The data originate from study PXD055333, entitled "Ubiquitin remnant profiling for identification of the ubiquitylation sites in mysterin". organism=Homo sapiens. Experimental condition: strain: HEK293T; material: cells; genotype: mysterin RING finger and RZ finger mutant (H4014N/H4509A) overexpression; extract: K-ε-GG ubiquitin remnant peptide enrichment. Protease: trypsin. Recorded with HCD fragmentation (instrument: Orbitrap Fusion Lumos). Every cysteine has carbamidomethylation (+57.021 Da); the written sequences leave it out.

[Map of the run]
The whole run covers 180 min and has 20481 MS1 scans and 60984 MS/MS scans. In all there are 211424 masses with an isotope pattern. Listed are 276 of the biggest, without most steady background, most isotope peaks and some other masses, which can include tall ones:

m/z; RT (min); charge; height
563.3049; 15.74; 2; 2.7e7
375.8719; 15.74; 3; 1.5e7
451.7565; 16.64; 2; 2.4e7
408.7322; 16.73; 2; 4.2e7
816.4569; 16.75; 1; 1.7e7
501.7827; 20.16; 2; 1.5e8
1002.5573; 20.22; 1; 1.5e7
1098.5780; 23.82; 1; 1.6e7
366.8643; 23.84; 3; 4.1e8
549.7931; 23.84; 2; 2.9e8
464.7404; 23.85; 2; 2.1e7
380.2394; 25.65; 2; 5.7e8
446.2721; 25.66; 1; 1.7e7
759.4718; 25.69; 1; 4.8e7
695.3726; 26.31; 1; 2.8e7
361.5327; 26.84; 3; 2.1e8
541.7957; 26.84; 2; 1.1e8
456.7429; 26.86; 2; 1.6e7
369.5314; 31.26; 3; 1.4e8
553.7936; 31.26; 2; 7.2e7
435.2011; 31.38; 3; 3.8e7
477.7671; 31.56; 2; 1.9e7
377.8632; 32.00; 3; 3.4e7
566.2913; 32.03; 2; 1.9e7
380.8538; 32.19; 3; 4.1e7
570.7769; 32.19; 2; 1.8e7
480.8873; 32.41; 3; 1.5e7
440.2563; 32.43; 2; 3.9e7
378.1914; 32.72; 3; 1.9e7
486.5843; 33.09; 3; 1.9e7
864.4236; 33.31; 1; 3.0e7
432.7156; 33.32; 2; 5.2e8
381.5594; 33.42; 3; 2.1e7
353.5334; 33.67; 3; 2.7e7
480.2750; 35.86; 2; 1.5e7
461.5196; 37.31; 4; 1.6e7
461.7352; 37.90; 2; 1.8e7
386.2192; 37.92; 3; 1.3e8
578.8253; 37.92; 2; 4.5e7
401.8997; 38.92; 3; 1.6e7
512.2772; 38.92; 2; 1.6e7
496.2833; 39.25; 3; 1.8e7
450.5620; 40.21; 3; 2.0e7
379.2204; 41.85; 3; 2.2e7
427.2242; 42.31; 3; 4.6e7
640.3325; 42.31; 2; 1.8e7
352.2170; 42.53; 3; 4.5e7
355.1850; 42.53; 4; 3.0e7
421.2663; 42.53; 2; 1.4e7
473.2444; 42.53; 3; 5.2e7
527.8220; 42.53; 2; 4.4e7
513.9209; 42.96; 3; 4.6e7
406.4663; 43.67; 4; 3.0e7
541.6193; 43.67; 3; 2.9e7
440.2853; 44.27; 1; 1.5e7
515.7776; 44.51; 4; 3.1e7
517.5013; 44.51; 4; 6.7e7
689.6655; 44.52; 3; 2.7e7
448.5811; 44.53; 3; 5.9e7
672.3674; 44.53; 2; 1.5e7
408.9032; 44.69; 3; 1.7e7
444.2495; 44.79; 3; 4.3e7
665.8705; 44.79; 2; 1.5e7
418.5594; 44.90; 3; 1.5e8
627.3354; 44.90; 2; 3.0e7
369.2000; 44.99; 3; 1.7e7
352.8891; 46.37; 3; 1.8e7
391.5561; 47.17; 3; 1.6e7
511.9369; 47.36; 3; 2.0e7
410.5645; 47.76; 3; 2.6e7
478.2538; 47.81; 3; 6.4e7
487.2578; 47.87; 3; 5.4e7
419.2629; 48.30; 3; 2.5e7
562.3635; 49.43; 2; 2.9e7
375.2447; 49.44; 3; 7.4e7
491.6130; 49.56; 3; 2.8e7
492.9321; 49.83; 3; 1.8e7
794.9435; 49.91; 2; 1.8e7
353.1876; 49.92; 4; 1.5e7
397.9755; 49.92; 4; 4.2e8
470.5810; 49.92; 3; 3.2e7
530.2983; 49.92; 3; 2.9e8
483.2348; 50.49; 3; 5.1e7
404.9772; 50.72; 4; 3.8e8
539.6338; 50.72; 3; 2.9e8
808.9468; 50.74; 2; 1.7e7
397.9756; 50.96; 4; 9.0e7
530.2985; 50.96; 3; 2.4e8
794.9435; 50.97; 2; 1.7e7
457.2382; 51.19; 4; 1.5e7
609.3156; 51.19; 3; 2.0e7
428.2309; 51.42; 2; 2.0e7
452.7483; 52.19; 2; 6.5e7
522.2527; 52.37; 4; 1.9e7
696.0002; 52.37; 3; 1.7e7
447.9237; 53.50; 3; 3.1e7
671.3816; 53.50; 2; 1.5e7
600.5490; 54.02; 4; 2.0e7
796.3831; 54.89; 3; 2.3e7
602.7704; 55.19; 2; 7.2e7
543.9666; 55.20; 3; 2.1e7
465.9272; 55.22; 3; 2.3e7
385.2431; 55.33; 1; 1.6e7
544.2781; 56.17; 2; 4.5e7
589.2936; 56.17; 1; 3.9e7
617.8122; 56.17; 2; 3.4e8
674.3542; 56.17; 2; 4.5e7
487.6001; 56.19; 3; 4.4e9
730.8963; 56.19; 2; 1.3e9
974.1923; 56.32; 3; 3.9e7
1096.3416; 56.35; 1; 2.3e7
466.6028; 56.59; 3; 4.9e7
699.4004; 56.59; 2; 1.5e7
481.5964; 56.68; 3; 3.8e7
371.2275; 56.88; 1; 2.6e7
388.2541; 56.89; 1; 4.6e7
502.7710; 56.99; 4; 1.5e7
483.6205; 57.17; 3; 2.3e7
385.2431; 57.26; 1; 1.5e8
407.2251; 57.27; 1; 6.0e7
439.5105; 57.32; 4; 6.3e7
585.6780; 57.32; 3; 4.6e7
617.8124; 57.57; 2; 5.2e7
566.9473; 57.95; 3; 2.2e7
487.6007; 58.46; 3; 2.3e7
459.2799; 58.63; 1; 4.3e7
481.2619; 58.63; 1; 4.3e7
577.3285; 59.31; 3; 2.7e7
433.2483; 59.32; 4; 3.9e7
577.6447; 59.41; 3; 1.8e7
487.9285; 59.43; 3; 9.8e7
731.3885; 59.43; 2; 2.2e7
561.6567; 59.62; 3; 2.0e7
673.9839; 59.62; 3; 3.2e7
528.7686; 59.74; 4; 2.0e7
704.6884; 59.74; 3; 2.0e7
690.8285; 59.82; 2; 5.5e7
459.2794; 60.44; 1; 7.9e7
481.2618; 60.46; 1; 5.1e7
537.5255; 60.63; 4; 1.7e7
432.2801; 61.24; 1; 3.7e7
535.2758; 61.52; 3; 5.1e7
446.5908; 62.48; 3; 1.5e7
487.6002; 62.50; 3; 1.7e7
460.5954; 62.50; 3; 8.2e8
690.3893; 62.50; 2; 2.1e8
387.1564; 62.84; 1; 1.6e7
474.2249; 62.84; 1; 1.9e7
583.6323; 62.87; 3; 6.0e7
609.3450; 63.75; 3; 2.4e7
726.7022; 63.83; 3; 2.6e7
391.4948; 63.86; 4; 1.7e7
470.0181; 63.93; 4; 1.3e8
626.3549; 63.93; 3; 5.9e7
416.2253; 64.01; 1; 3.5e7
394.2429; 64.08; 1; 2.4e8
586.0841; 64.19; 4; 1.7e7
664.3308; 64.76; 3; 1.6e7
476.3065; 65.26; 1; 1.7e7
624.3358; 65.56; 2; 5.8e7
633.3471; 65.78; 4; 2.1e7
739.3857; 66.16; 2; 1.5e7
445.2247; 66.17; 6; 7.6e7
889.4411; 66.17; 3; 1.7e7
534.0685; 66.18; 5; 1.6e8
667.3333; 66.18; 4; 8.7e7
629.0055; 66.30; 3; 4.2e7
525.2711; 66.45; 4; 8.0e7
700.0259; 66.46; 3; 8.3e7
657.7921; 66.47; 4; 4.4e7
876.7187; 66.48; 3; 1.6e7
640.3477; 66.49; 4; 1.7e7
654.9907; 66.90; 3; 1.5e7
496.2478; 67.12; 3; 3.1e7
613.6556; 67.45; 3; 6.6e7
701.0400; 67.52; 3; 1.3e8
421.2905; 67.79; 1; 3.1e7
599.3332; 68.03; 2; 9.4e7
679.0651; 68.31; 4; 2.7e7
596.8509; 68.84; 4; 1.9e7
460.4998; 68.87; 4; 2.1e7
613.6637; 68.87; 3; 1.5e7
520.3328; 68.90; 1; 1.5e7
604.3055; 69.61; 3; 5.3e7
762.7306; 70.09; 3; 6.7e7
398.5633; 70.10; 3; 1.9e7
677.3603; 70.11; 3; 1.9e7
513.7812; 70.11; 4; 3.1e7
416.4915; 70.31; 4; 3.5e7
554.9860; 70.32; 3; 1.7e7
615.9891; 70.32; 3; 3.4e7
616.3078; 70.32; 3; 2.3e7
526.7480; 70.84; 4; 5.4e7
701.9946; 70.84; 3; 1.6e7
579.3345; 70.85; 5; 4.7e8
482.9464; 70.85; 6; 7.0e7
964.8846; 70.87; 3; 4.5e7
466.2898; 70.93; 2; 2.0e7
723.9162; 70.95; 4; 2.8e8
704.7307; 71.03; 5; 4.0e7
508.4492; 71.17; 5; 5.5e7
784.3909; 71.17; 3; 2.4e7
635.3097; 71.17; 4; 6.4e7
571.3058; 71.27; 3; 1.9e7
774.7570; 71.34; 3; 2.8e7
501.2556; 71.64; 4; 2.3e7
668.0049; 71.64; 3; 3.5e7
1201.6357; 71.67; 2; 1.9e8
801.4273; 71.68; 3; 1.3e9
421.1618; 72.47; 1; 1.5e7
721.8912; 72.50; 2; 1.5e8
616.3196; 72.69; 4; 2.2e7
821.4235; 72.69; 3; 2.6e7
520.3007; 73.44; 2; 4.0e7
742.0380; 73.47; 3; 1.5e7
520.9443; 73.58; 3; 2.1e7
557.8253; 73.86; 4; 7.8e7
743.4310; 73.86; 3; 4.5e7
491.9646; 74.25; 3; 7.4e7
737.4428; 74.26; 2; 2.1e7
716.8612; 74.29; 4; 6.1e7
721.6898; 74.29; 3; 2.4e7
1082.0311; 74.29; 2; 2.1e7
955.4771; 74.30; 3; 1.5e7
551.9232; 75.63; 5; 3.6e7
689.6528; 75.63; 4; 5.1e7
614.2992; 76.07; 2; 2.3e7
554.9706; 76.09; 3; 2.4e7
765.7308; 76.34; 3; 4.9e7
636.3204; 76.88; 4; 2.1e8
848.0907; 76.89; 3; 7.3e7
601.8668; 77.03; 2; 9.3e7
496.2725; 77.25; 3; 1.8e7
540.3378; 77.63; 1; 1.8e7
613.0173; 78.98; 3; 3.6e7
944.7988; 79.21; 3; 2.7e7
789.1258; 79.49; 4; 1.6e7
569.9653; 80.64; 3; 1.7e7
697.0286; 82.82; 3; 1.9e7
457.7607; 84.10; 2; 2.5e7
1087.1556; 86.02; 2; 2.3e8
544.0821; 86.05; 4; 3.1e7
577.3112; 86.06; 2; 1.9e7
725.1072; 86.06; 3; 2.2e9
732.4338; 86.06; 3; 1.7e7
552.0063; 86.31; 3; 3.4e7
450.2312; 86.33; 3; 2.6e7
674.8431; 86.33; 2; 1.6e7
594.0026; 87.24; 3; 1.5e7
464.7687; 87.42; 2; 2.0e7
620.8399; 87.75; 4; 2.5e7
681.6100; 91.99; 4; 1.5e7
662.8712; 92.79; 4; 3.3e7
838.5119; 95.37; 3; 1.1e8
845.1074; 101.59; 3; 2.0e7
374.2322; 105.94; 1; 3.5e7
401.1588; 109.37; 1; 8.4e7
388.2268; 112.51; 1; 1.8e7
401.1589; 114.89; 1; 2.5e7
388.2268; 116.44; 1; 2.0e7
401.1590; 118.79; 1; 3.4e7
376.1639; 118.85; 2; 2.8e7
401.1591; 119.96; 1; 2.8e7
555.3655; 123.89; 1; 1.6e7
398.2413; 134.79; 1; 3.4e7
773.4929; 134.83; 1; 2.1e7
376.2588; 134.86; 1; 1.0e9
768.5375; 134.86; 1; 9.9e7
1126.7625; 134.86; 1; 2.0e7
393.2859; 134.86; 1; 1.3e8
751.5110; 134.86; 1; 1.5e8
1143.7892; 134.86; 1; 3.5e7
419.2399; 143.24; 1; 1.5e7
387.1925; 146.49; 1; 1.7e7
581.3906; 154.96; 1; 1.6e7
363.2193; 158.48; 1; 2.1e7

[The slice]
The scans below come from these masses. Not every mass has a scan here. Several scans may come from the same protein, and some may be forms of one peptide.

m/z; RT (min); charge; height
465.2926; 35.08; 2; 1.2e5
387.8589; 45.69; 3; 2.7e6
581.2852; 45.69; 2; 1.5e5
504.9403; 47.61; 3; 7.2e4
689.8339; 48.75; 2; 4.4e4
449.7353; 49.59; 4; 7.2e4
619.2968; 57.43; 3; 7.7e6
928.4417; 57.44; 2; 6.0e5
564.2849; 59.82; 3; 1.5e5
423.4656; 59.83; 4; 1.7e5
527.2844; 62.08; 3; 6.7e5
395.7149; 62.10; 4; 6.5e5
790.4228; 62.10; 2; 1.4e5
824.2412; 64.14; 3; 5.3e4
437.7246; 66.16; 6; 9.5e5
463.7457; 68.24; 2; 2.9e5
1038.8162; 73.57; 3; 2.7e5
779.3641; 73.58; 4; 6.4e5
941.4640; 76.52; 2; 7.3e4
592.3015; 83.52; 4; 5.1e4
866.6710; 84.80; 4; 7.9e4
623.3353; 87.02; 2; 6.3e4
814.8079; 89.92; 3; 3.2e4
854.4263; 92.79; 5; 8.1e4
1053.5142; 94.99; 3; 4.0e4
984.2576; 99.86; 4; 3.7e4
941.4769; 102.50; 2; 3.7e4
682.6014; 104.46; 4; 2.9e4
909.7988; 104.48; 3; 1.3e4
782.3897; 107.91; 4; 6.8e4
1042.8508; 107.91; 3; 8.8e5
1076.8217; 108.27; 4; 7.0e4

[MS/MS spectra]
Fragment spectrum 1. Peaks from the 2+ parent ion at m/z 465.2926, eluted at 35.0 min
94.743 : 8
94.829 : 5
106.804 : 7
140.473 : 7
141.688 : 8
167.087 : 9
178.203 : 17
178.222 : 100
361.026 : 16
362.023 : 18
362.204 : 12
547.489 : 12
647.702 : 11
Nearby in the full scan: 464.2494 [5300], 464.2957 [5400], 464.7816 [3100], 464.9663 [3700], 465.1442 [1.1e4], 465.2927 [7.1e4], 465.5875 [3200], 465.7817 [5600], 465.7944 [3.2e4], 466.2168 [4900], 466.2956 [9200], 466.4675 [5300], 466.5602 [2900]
What each peak is:
  362.204 y3 +TNK
Leading candidate: LK(+114.04)VLTNK
ID confidence: tentative
Also possible: -
Protein: Glutaredoxin-3 (GLRX3, O76003), if the peptide is right

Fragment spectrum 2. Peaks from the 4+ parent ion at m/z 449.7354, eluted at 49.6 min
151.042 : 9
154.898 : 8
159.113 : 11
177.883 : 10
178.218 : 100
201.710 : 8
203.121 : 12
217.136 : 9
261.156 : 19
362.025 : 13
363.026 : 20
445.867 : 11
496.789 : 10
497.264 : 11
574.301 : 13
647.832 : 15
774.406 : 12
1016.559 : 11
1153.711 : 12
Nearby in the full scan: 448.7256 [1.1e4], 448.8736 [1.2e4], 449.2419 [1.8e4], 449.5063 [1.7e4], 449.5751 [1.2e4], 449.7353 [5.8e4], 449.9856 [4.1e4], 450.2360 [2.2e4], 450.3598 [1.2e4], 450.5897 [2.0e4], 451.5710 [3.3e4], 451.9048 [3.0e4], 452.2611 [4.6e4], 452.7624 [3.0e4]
What each peak is:
  774.406 y7
  1016.559 y8 +K(+114.04)
  574.301 y9(2+) +M
  647.832 y10(2+) +F
Leading candidate: ASVMLFMK(+114.04)GNKQEAK
ID confidence: leaning
Also possible: ASVMLFMKGNKQEAK(+114.04) - doubtful; ASVMLFMKGNK(+114.04)QEAK - doubtful
Positional isomers that this scan does not fully resolve.
Protein: Glutaredoxin-3 (GLRX3, O76003)

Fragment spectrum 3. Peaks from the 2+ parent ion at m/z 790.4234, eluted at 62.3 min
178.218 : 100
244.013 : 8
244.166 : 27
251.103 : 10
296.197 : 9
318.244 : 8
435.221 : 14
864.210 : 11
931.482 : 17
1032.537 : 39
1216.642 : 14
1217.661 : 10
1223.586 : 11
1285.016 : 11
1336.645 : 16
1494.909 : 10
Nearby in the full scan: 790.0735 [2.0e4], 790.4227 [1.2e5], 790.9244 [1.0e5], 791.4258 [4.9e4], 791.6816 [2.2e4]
What each peak is:
  244.166 y2 +PK
  931.482 y8
  1032.537 y9 +T
  1216.642 y11 +AI
  251.103 b2 +YS
  435.221 b4 +IA
  1223.586 b11
Leading candidate: YSIAITWGGHHIPK
ID confidence: confident
Also possible: -
Protein: Filamin-B (FLNB, O75369)

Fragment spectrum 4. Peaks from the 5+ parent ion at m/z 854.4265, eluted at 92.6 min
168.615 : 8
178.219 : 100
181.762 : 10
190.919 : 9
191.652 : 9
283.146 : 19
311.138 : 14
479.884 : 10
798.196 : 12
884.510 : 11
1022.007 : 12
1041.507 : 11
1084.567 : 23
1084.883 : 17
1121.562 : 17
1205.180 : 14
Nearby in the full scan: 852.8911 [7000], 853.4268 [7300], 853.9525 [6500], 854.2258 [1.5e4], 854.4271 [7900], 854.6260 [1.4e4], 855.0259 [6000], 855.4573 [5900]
What each peak is: -
Leading candidate: unassigned

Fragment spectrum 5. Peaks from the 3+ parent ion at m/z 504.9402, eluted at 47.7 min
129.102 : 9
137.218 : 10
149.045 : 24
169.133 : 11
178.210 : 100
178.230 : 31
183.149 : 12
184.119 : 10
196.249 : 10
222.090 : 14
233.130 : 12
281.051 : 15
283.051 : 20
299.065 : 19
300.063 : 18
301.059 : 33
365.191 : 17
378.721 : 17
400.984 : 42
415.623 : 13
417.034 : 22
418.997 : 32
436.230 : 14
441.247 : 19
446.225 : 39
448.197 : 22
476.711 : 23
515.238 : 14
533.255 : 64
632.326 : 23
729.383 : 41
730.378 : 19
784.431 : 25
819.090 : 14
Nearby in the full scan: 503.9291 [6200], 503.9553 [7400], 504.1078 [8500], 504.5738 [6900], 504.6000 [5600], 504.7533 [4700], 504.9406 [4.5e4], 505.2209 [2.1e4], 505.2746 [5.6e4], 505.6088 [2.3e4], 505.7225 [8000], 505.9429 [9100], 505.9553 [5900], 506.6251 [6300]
What each peak is:
  446.225 y4
  533.255 y5 +S
  632.326 y6 +V
  729.383 y7 +P
  365.191 y7(2+)
  784.431 b6
  441.247 b7(2+) +P
  129.102 y1-18
  515.238 y5-18
Leading candidate: APLK(+114.04)PYPVSPSDK
ID confidence: fairly confident
Also possible: -
Protein: Isoleucine--tRNA ligase, cytoplasmic (IARS1, P41252)

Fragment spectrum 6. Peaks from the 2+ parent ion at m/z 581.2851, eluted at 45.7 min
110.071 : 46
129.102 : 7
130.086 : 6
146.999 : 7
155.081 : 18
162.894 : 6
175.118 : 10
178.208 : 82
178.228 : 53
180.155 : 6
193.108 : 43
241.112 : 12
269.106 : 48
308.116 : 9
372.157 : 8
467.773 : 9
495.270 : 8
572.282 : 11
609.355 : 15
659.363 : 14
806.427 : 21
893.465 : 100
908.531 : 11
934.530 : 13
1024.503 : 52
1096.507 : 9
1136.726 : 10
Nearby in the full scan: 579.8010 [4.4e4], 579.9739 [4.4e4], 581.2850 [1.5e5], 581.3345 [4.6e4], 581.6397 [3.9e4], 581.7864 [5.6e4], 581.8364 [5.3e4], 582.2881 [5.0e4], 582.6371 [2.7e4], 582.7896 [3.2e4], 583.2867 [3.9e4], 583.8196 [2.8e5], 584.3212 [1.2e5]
What each peak is:
  175.118 y1 +R
  659.363 y5
  806.427 y6 +F
  893.465 y7 +S
  1024.503 y8 +M
  269.106 b2 +HM
  241.112 a2
  572.282 prec-18(2+)
  110.071 Imm-H
Leading candidate: HMSFHAYIR
ID confidence: confident
Also possible: -
Protein: Nuclear protein localization protein 4 homolog (NPLOC4, Q8TAT6)

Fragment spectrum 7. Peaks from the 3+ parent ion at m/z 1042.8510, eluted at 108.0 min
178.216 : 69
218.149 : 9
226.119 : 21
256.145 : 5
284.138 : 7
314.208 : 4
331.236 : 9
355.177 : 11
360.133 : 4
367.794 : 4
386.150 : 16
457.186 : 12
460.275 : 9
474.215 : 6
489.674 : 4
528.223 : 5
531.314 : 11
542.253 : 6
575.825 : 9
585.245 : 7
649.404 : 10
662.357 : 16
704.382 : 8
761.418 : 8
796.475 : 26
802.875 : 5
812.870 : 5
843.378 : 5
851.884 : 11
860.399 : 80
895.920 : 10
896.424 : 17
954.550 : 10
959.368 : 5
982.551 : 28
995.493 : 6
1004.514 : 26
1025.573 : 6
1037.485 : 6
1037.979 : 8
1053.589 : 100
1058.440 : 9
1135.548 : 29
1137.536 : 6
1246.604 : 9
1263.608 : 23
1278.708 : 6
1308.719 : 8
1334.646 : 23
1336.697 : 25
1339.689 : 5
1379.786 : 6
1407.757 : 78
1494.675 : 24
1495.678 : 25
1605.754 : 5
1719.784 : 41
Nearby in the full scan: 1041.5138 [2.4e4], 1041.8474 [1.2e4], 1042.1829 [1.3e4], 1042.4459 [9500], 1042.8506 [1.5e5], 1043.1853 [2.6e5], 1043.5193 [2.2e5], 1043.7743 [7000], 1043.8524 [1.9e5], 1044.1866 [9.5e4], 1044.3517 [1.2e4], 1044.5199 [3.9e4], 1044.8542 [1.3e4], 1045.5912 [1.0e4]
What each peak is:
  218.149 y2 +AK
  331.236 y3 +L
  460.275 y4 +E
  531.314 y5 +A
  662.357 y6 +M
  761.418 y7 +V
  1004.514 y9 +NE
  1135.548 y10 +M
  1263.608 y11 +Q
  1334.646 y12 +A
  1494.675 y13 +C
  1719.784 y15 +PQ
  860.399 y15(2+)
  895.920 y16(2+) +A
  1037.485 y18(2+) +PW
  314.208 b3 +SLL
  649.404 b6 +VVH
  796.475 b7 +F
  982.551 b8 +W
  1053.589 b9 +A
  575.825 b10(2+) +P
  1407.757 b12 +WA
  704.382 b12(2+)
  802.875 y14-18(2+)
  851.884 y15-17(2+)
  954.550 a8
  226.119 internal PQ
  256.145 internal PW-28
  284.138 internal PW
  355.177 internal WAP
  360.133 internal QCA
  386.150 internal PQC
  457.186 internal APQC
  542.253 internal HFWA
  585.245 internal PQCAQ
  896.424 y16(2+) 13C
  1037.979 y18(2+) 13C
  1495.678 y13 13C
Leading candidate: SLLVVHFWAPWAPQCAQMNEVMAELAK
ID confidence: confident
Also possible: -
Protein: Glutaredoxin-3 (GLRX3, O76003)

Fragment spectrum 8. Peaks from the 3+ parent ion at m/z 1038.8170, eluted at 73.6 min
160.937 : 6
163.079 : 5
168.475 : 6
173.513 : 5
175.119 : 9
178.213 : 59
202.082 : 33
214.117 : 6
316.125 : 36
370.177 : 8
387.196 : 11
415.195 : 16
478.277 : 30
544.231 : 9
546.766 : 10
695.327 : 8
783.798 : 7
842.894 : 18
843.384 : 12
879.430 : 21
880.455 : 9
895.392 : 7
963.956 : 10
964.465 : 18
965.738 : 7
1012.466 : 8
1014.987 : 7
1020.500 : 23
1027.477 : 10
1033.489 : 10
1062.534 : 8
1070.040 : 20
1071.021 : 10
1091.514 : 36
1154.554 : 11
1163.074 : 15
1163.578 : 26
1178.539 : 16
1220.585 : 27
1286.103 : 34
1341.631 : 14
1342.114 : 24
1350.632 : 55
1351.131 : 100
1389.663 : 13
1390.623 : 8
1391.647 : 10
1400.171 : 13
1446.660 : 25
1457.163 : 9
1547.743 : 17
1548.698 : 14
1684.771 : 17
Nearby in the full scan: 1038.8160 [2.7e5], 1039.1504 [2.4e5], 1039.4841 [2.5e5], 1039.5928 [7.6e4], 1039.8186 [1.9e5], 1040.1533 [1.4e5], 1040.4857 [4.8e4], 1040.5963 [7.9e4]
What each peak is:
  175.119 y1 +R
  478.277 y4 +GFV
  879.430 y8
  1091.514 y10 +PD
  1178.539 y11 +S
  1389.663 y13 +PN
  695.327 y13(2+)
  1446.660 y14 +G
  1684.771 y16 +HT
  842.894 y16(2+)
  963.956 y17(2+) +K(+114.04)
  1020.500 y18(2+) +L
  1070.040 y19(2+) +V
  1163.074 y20(2+) +W
  1220.585 y21(2+) +D
  1286.103 y22(2+) +M
  1350.632 y23(2+) +E
  1400.171 y24(2+) +V
  1457.163 y25(2+) +N
  202.082 b2 +SN
  316.125 b3 +N
  415.195 b4 +V
  544.231 b5 +E
  1012.466 b17(2+)
  1154.554 y20-17(2+)
  1341.631 y23-18(2+)
  1342.114 y23-17(2+)
  1391.647 y24-17(2+)
  387.196 a4
  214.117 internal NV
  964.465 y17(2+) 13C
  1163.578 y20(2+) 13C
  1351.131 y23(2+) 13C
Leading candidate: SNNVEMDWVLK(+114.04)HTGPNSPDTANDGFVR
ID confidence: confident
Also possible: -
Protein: Heterogeneous nuclear ribonucleoprotein H (HNRNPH1, P31943)

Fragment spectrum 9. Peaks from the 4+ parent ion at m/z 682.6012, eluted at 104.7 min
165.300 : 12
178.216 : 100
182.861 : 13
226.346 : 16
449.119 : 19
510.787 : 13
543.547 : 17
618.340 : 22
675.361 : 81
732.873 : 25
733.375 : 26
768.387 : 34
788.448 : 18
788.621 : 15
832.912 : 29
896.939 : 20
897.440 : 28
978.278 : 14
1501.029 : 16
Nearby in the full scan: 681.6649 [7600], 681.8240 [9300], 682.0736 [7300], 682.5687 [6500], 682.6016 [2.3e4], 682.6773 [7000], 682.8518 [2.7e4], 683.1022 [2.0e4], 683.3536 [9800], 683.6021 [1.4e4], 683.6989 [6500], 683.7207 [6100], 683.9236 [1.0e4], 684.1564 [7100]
What each peak is:
  618.340 y5
  675.361 y6 +G
  788.448 y7 +L
  732.873 b14(2+)
  768.387 b15(2+) +A
  832.912 b16(2+) +E
  896.939 b17(2+) +Q
  733.375 b14(2+) 13C
  897.440 b17(2+) 13C
Leading candidate: AVFWHSSTHVLGAAAEQFLGAVLCR
ID confidence: fairly confident
Also possible: -
Protein: Threonine--tRNA ligase, mitochondrial (TARS2, Q9BW92)

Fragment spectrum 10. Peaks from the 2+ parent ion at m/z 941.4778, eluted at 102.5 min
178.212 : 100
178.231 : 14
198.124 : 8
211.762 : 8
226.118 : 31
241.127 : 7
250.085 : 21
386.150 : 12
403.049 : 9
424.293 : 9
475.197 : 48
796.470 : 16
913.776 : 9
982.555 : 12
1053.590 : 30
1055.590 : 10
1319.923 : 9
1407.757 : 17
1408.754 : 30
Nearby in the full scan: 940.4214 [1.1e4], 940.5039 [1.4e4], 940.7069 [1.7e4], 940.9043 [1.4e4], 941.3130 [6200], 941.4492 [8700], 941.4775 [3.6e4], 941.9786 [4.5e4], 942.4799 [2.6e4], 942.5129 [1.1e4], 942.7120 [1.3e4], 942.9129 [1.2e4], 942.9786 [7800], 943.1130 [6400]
Relative to scan 7, the neutral mass is about 1244.59 Da lighter. Recurring here: that scan's b7, b8, b9 and b12. Moved by the same mass: scan 7's y13 to 250.085 (y2 here), y15 to 475.197 (y4 here).
What each peak is:
  250.085 y2 +CA
  475.197 y4 +PQ
  796.470 b7
  982.555 b8 +W
  1053.590 b9 +A
  1407.757 b12 +PWA
  386.150 internal PQC
Leading candidate: SLLVVHFWAPWAPQCA
ID confidence: fairly confident
Also possible: -
Protein: Glutaredoxin-3 (GLRX3, O76003)

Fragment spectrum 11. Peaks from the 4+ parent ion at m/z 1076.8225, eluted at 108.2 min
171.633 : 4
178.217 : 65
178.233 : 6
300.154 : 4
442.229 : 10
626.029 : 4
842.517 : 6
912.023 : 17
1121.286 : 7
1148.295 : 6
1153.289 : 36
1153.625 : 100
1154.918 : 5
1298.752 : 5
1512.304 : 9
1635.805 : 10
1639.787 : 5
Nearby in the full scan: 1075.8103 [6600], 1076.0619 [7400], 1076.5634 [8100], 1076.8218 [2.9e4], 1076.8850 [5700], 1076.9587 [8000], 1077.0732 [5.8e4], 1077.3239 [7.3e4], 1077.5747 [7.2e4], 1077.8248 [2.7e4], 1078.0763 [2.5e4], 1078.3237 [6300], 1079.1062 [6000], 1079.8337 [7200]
What each peak is:
  842.517 y7
  1298.752 y11
  912.023 y16(2+)
  1153.289 y31(3+)
  300.154 b3 +AEV
  442.229 b5 +AA
  1153.625 y31(3+) 13C
Leading candidate: AEVAAIYEPPQIGTQNSLELLEDPKAEVVDEIAAK(+114.04)LGLR
ID confidence: tentative
Also possible: -
Protein: Nuclear protein localization protein 4 homolog (NPLOC4, Q8TAT6), if the peptide is right

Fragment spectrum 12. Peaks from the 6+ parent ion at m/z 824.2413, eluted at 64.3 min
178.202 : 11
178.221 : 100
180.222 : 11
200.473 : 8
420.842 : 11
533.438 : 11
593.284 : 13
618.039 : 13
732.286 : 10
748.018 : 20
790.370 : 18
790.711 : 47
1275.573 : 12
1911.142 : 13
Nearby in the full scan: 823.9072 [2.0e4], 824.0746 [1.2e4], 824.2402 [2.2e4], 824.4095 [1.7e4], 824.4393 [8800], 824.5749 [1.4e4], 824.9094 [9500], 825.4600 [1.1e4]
What each peak is: -
Leading candidate: no peptide assigned

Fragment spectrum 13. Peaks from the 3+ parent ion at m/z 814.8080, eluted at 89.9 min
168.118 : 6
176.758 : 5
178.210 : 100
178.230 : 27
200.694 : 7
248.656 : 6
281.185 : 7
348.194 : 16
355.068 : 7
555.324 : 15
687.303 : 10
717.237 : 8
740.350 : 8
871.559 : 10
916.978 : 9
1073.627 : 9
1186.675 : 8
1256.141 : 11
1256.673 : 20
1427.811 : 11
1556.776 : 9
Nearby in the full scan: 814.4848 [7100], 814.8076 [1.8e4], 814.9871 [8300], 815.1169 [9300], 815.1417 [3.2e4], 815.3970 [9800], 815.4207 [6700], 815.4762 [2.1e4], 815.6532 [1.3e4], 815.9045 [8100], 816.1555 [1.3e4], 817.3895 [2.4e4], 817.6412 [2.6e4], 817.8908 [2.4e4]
What each peak is:
  871.559 y8
  1186.675 y11 +NSN
  1427.811 y13 +QL
  348.194 b3 +ALY
Leading candidate: ALYLGAK(+114.04)AIQLNSNSVQALLLK
ID confidence: tentative
Also possible: -
Protein: Anaphase-promoting complex subunit 7 (ANAPC7, Q9UJX3), if the peptide is right

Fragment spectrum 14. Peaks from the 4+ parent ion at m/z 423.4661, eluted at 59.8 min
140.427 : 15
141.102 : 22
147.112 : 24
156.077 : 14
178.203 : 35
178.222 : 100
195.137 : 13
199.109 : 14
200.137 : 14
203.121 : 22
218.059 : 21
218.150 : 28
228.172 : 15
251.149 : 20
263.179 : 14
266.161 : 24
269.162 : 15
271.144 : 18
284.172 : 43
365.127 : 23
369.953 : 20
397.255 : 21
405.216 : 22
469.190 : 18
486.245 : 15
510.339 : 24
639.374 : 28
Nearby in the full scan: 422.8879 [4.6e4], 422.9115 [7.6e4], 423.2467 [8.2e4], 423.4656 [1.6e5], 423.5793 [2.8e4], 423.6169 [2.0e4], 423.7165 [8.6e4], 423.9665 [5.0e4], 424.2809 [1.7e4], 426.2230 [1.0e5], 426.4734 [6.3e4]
What each peak is:
  147.112 y1 +K
  284.172 y2 +H
  397.255 y3 +L
  510.339 y4 +I
  639.374 y5 +E
  218.059 b2 +CG
  365.127 b3 +F
  266.161 y2-18
Leading candidate: CGFSK(+114.04)QMVEILHK
ID confidence: confident
Also possible: -
Protein: Glutaredoxin-3 (GLRX3, O76003)

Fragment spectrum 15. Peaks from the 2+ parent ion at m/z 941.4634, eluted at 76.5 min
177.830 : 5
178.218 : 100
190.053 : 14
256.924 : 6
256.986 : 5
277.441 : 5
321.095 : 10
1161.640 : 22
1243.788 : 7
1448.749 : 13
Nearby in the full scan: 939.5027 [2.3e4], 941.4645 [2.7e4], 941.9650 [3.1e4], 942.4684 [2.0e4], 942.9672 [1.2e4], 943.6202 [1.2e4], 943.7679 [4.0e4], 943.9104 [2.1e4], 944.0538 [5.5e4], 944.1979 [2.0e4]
What each peak is:
  1161.640 y10
  1448.749 y13 +GTE
  190.053 b1 +(+42.01)-M(+15.99)
  321.095 b2 +M
Leading candidate: (+42.01)-M(+15.99)MLGTEGGEGFVVK(+114.04)VR
ID confidence: leaning
Also possible: (+42.01)-MM(+15.99)LGTEGGEGFVVK(+114.04)VR - doubtful
Positional isomers that this scan does not fully resolve.
Protein: Heterogeneous nuclear ribonucleoprotein H (HNRNPH1, P31943)

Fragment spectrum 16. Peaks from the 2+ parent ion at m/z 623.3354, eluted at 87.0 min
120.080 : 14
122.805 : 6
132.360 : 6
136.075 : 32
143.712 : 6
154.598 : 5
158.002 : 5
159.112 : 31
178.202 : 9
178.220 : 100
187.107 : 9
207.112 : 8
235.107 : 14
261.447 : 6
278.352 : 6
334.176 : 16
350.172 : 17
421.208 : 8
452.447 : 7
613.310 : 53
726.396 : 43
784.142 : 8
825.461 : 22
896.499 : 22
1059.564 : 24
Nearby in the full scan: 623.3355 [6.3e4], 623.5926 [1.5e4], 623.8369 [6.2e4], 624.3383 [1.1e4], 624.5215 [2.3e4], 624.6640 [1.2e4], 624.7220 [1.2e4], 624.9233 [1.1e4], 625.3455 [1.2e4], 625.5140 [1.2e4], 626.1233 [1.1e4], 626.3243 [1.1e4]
What each peak is:
  613.310 y5
  726.396 y6 +L
  825.461 y7 +V
  896.499 y8 +A
  1059.564 y9 +Y
  187.107 b2 +SV
  350.172 b3 +Y
  421.208 b4 +A
  159.112 a2
  207.112 internal YA-28
  235.107 internal YA
  334.176 internal VYA
  120.080 Imm-F
  136.075 Imm-Y
Leading candidate: SVYAVLGFSFR
ID confidence: confident
Also possible: -
Protein: Threonine--tRNA ligase, mitochondrial (TARS2, Q9BW92)

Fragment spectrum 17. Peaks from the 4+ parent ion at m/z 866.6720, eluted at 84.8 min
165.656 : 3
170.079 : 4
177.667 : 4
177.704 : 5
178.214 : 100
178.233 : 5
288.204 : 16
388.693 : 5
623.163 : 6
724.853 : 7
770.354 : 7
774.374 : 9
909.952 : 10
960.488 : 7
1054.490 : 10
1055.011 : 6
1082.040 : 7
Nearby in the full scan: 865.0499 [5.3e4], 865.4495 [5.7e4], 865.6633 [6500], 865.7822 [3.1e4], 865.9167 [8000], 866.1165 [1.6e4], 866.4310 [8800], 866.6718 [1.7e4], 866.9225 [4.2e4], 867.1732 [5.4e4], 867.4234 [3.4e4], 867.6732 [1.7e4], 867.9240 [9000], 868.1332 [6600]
What each peak is:
  288.204 y2 +IR
  724.853 y12(2+)
  774.374 y13(2+) +V
  909.952 y16(2+) +GTI
  960.488 y17(2+) +T
  770.354 b7
Leading candidate: (-17.03)-QLSSEELEQFQK(+114.04)TGTIVVEGHELHDEDIR
ID confidence: tentative
Also possible: -
Protein: Isoleucine--tRNA ligase, cytoplasmic (IARS1, P41252), if the peptide is right

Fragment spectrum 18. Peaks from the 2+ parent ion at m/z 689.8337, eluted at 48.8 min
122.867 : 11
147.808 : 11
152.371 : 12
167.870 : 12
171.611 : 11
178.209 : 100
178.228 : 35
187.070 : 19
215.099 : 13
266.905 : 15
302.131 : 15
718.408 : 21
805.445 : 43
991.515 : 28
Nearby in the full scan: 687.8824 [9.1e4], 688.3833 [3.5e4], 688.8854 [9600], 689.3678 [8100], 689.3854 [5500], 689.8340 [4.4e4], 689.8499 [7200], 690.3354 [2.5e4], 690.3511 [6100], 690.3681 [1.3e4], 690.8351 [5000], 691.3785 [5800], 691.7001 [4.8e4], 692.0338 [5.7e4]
What each peak is:
  718.408 y5
  805.445 y6 +S
  991.515 y7 +W
  187.070 b2 +DA
Leading candidate: DASNWSTDK(+114.04)LK
ID confidence: leaning
Also possible: DASNWSTDKLK(+114.04) - doubtful
Positional isomers that this scan does not fully resolve.
Protein: Activator of 90 kDa heat shock protein ATPase homolog 1 (AHSA1, O95433)

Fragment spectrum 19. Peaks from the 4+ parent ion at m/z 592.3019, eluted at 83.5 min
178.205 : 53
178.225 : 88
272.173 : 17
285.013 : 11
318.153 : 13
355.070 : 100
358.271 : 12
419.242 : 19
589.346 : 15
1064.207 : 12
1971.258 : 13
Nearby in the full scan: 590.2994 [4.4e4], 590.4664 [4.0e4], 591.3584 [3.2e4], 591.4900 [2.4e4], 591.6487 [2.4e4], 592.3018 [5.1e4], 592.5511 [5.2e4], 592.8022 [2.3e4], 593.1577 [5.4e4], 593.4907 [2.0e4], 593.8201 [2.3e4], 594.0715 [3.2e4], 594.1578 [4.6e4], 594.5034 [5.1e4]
What each peak is:
  272.173 y2 +PR
  419.242 y3 +F
  589.346 y5 +GL
Leading candidate: VPELYEIHK(+114.04)EFYDGLFPR
ID confidence: tentative
Also possible: -
Protein: Breakpoint cluster region protein (BCR, P11274), if the peptide is right

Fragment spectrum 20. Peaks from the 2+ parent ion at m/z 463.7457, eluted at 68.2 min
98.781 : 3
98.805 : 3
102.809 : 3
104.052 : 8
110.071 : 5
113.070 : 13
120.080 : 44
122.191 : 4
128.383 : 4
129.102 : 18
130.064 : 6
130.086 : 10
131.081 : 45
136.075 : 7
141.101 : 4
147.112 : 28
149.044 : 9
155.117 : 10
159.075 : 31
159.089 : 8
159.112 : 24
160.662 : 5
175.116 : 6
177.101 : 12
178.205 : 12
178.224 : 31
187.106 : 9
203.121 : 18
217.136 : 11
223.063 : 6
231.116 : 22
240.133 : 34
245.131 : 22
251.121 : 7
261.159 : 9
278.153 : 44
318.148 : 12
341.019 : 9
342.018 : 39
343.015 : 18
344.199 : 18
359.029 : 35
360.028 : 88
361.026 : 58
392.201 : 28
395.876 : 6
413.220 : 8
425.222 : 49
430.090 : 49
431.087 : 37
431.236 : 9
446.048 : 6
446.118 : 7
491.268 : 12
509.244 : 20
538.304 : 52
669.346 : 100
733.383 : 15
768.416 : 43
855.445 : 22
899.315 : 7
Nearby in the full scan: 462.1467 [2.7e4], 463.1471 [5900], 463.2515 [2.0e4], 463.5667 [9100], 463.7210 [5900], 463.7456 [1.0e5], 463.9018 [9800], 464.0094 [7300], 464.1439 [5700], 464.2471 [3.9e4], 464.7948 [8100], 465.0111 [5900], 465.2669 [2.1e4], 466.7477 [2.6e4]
What each peak is:
  147.112 y1 +K
  278.153 y2 +M
  425.222 y3 +F
  538.304 y4 +L
  669.346 y5 +M
  768.416 y6 +V
  855.445 y7 +S
  159.075 b2 +AS
  129.102 y1-18
  130.086 y1-17
  240.133 b3-18
  131.081 a2
  318.148 internal SVM
  344.199 internal VML
  392.201 internal MLF
  491.268 internal VMLF
  104.052 Imm-M
  120.080 Imm-F
Leading candidate: ASVMLFMK
ID confidence: confident
Also possible: -
Protein: Glutaredoxin-3 (GLRX3, O76003)

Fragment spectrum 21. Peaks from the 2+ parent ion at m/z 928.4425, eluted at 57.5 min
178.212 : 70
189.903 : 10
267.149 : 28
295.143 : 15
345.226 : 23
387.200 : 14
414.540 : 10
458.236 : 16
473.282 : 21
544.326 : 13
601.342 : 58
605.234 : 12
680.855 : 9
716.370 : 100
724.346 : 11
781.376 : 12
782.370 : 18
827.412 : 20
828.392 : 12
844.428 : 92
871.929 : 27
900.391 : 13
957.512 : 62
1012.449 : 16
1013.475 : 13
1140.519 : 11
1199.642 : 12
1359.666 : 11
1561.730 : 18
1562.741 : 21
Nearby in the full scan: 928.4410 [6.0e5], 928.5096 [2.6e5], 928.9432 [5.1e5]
What each peak is:
  345.226 y3 +GIR
  473.282 y4 +Q
  544.326 y5 +A
  601.342 y6 +G
  716.370 y7 +N(+0.98)
  844.428 y8 +Q
  957.512 y9 +I
  1199.642 y10 +K(+114.04)
  1359.666 y11 +C
  1561.730 y13 +SD
  781.376 y13(2+)
  295.143 b2 +FF
  1012.449 b7
  1140.519 b8 +Q
  827.412 y8-17
  267.149 a2
  605.234 internal SDCK(+114.04)
  1562.741 y13 13C
Leading candidate: FFSDCK(+114.04)IQN(+0.98)GAQGIR
ID confidence: fairly confident
Also possible: -
Protein: Heterogeneous nuclear ribonucleoprotein H (HNRNPH1, P31943)

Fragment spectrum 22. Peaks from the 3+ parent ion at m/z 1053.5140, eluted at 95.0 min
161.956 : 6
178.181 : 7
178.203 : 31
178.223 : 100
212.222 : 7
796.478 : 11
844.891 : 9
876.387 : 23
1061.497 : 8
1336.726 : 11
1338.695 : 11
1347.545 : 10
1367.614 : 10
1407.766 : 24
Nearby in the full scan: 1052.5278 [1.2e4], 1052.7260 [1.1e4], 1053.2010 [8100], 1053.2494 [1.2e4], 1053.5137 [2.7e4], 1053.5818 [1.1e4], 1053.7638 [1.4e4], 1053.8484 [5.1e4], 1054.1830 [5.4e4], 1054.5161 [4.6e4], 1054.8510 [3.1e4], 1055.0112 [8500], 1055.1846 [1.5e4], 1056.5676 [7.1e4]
Against scan 7, the neutral mass is about 31.99 Da heavier. The peaks in common include that scan's b7 and b12. Shifted by that mass, divided by the ion's charge: scan 7's y15(2+) to 876.387.
What each peak is:
  876.387 y15(2+)
  796.478 b7
  1336.726 b11
  1407.766 b12 +A
  1061.497 b18-17(2+)
Leading candidate: SLLVVHFWAPWAPQCAQM(+15.99)NEVM(+15.99)AELAK
ID confidence: tentative
Also possible: -
Protein: Glutaredoxin-3 (GLRX3, O76003), if the peptide is right

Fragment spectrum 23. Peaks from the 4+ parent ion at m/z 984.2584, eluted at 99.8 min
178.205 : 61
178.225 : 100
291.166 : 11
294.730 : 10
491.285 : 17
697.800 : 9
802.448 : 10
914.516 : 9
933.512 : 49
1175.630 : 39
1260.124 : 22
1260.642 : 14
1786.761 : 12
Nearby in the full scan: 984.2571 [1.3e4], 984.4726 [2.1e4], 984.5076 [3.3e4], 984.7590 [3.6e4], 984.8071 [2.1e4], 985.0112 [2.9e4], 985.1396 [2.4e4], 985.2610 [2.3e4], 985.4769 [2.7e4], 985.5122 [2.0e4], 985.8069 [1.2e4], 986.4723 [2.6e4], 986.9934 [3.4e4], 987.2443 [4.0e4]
What each peak is:
  291.166 y3 +SGK
  491.285 y5 +SL
  933.512 y9
  1175.630 y11 +NQ
Leading candidate: SVVTSIFGVK(+114.04)NTELAVFHDETEIQNQTDLLSLSGK
ID confidence: tentative
Also possible: -
Protein: Isoleucine--tRNA ligase, cytoplasmic (IARS1, P41252), if the peptide is right

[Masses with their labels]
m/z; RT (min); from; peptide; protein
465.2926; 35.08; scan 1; LK(+114.04)VLTNK (uncertain); GLRX3, if the peptide is right
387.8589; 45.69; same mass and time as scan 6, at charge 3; HMSFHAYIR; NPLOC4
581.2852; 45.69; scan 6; HMSFHAYIR; NPLOC4
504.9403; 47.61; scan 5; APLK(+114.04)PYPVSPSDK; IARS1
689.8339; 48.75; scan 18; DASNWSTDK(+114.04)LK (site uncertain); AHSA1
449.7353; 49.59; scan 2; ASVMLFMK(+114.04)GNKQEAK (site uncertain); GLRX3
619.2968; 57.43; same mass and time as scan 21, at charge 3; FFSDCK(+114.04)IQN(+0.98)GAQGIR; HNRNPH1
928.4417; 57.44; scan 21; FFSDCK(+114.04)IQN(+0.98)GAQGIR; HNRNPH1
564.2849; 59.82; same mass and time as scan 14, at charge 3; CGFSK(+114.04)QMVEILHK; GLRX3
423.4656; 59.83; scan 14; CGFSK(+114.04)QMVEILHK; GLRX3
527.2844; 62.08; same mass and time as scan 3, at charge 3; YSIAITWGGHHIPK; FLNB
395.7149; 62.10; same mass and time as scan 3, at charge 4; YSIAITWGGHHIPK; FLNB
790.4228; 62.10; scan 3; YSIAITWGGHHIPK; FLNB
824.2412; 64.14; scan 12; unlabelled; -
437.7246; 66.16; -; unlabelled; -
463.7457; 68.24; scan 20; ASVMLFMK; GLRX3
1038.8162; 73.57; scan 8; SNNVEMDWVLK(+114.04)HTGPNSPDTANDGFVR; HNRNPH1
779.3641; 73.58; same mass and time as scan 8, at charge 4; SNNVEMDWVLK(+114.04)HTGPNSPDTANDGFVR; HNRNPH1
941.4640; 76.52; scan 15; (+42.01)-M(+15.99)MLGTEGGEGFVVK(+114.04)VR (site uncertain); HNRNPH1
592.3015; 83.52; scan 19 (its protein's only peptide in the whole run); VPELYEIHK(+114.04)EFYDGLFPR (uncertain); BCR, if the peptide is right (rests on one peptide)
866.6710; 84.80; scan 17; (-17.03)-QLSSEELEQFQK(+114.04)TGTIVVEGHELHDEDIR (uncertain); IARS1, if the peptide is right
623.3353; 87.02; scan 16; SVYAVLGFSFR; TARS2
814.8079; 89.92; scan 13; ALYLGAK(+114.04)AIQLNSNSVQALLLK (uncertain); ANAPC7, if the peptide is right
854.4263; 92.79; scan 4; unlabelled; -
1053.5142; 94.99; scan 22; SLLVVHFWAPWAPQCAQM(+15.99)NEVM(+15.99)AELAK (uncertain); GLRX3, if the peptide is right
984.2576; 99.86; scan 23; SVVTSIFGVK(+114.04)NTELAVFHDETEIQNQTDLLSLSGK (uncertain); IARS1, if the peptide is right
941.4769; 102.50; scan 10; SLLVVHFWAPWAPQCA; GLRX3
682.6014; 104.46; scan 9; AVFWHSSTHVLGAAAEQFLGAVLCR; TARS2
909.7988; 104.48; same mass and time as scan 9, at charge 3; AVFWHSSTHVLGAAAEQFLGAVLCR; TARS2
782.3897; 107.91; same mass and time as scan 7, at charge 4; SLLVVHFWAPWAPQCAQMNEVMAELAK; GLRX3
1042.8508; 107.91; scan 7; SLLVVHFWAPWAPQCAQMNEVMAELAK; GLRX3
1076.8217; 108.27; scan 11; AEVAAIYEPPQIGTQNSLELLEDPKAEVVDEIAAK(+114.04)LGLR (uncertain); NPLOC4, if the peptide is right

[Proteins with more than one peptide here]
- Scans 2, 7, 10, 14 and 20: 5 peptides of Glutaredoxin-3 (GLRX3, O76003). These scans cover residues 32-58, 159-171 and 246-260 of its 335 residues. Scans 1 and 22 may belong here too.
- Scans 8, 15 and 21: 3 peptides of Heterogeneous nuclear ribonucleoprotein H (HNRNPH1, P31943). These scans cover residues 1-16, 30-44 and 88-114 of its 449 residues.
- Scans 9 and 16: 2 peptides of Threonine--tRNA ligase, mitochondrial (TARS2, Q9BW92). These scans cover residues 129-153 and 481-491 of its 718 residues.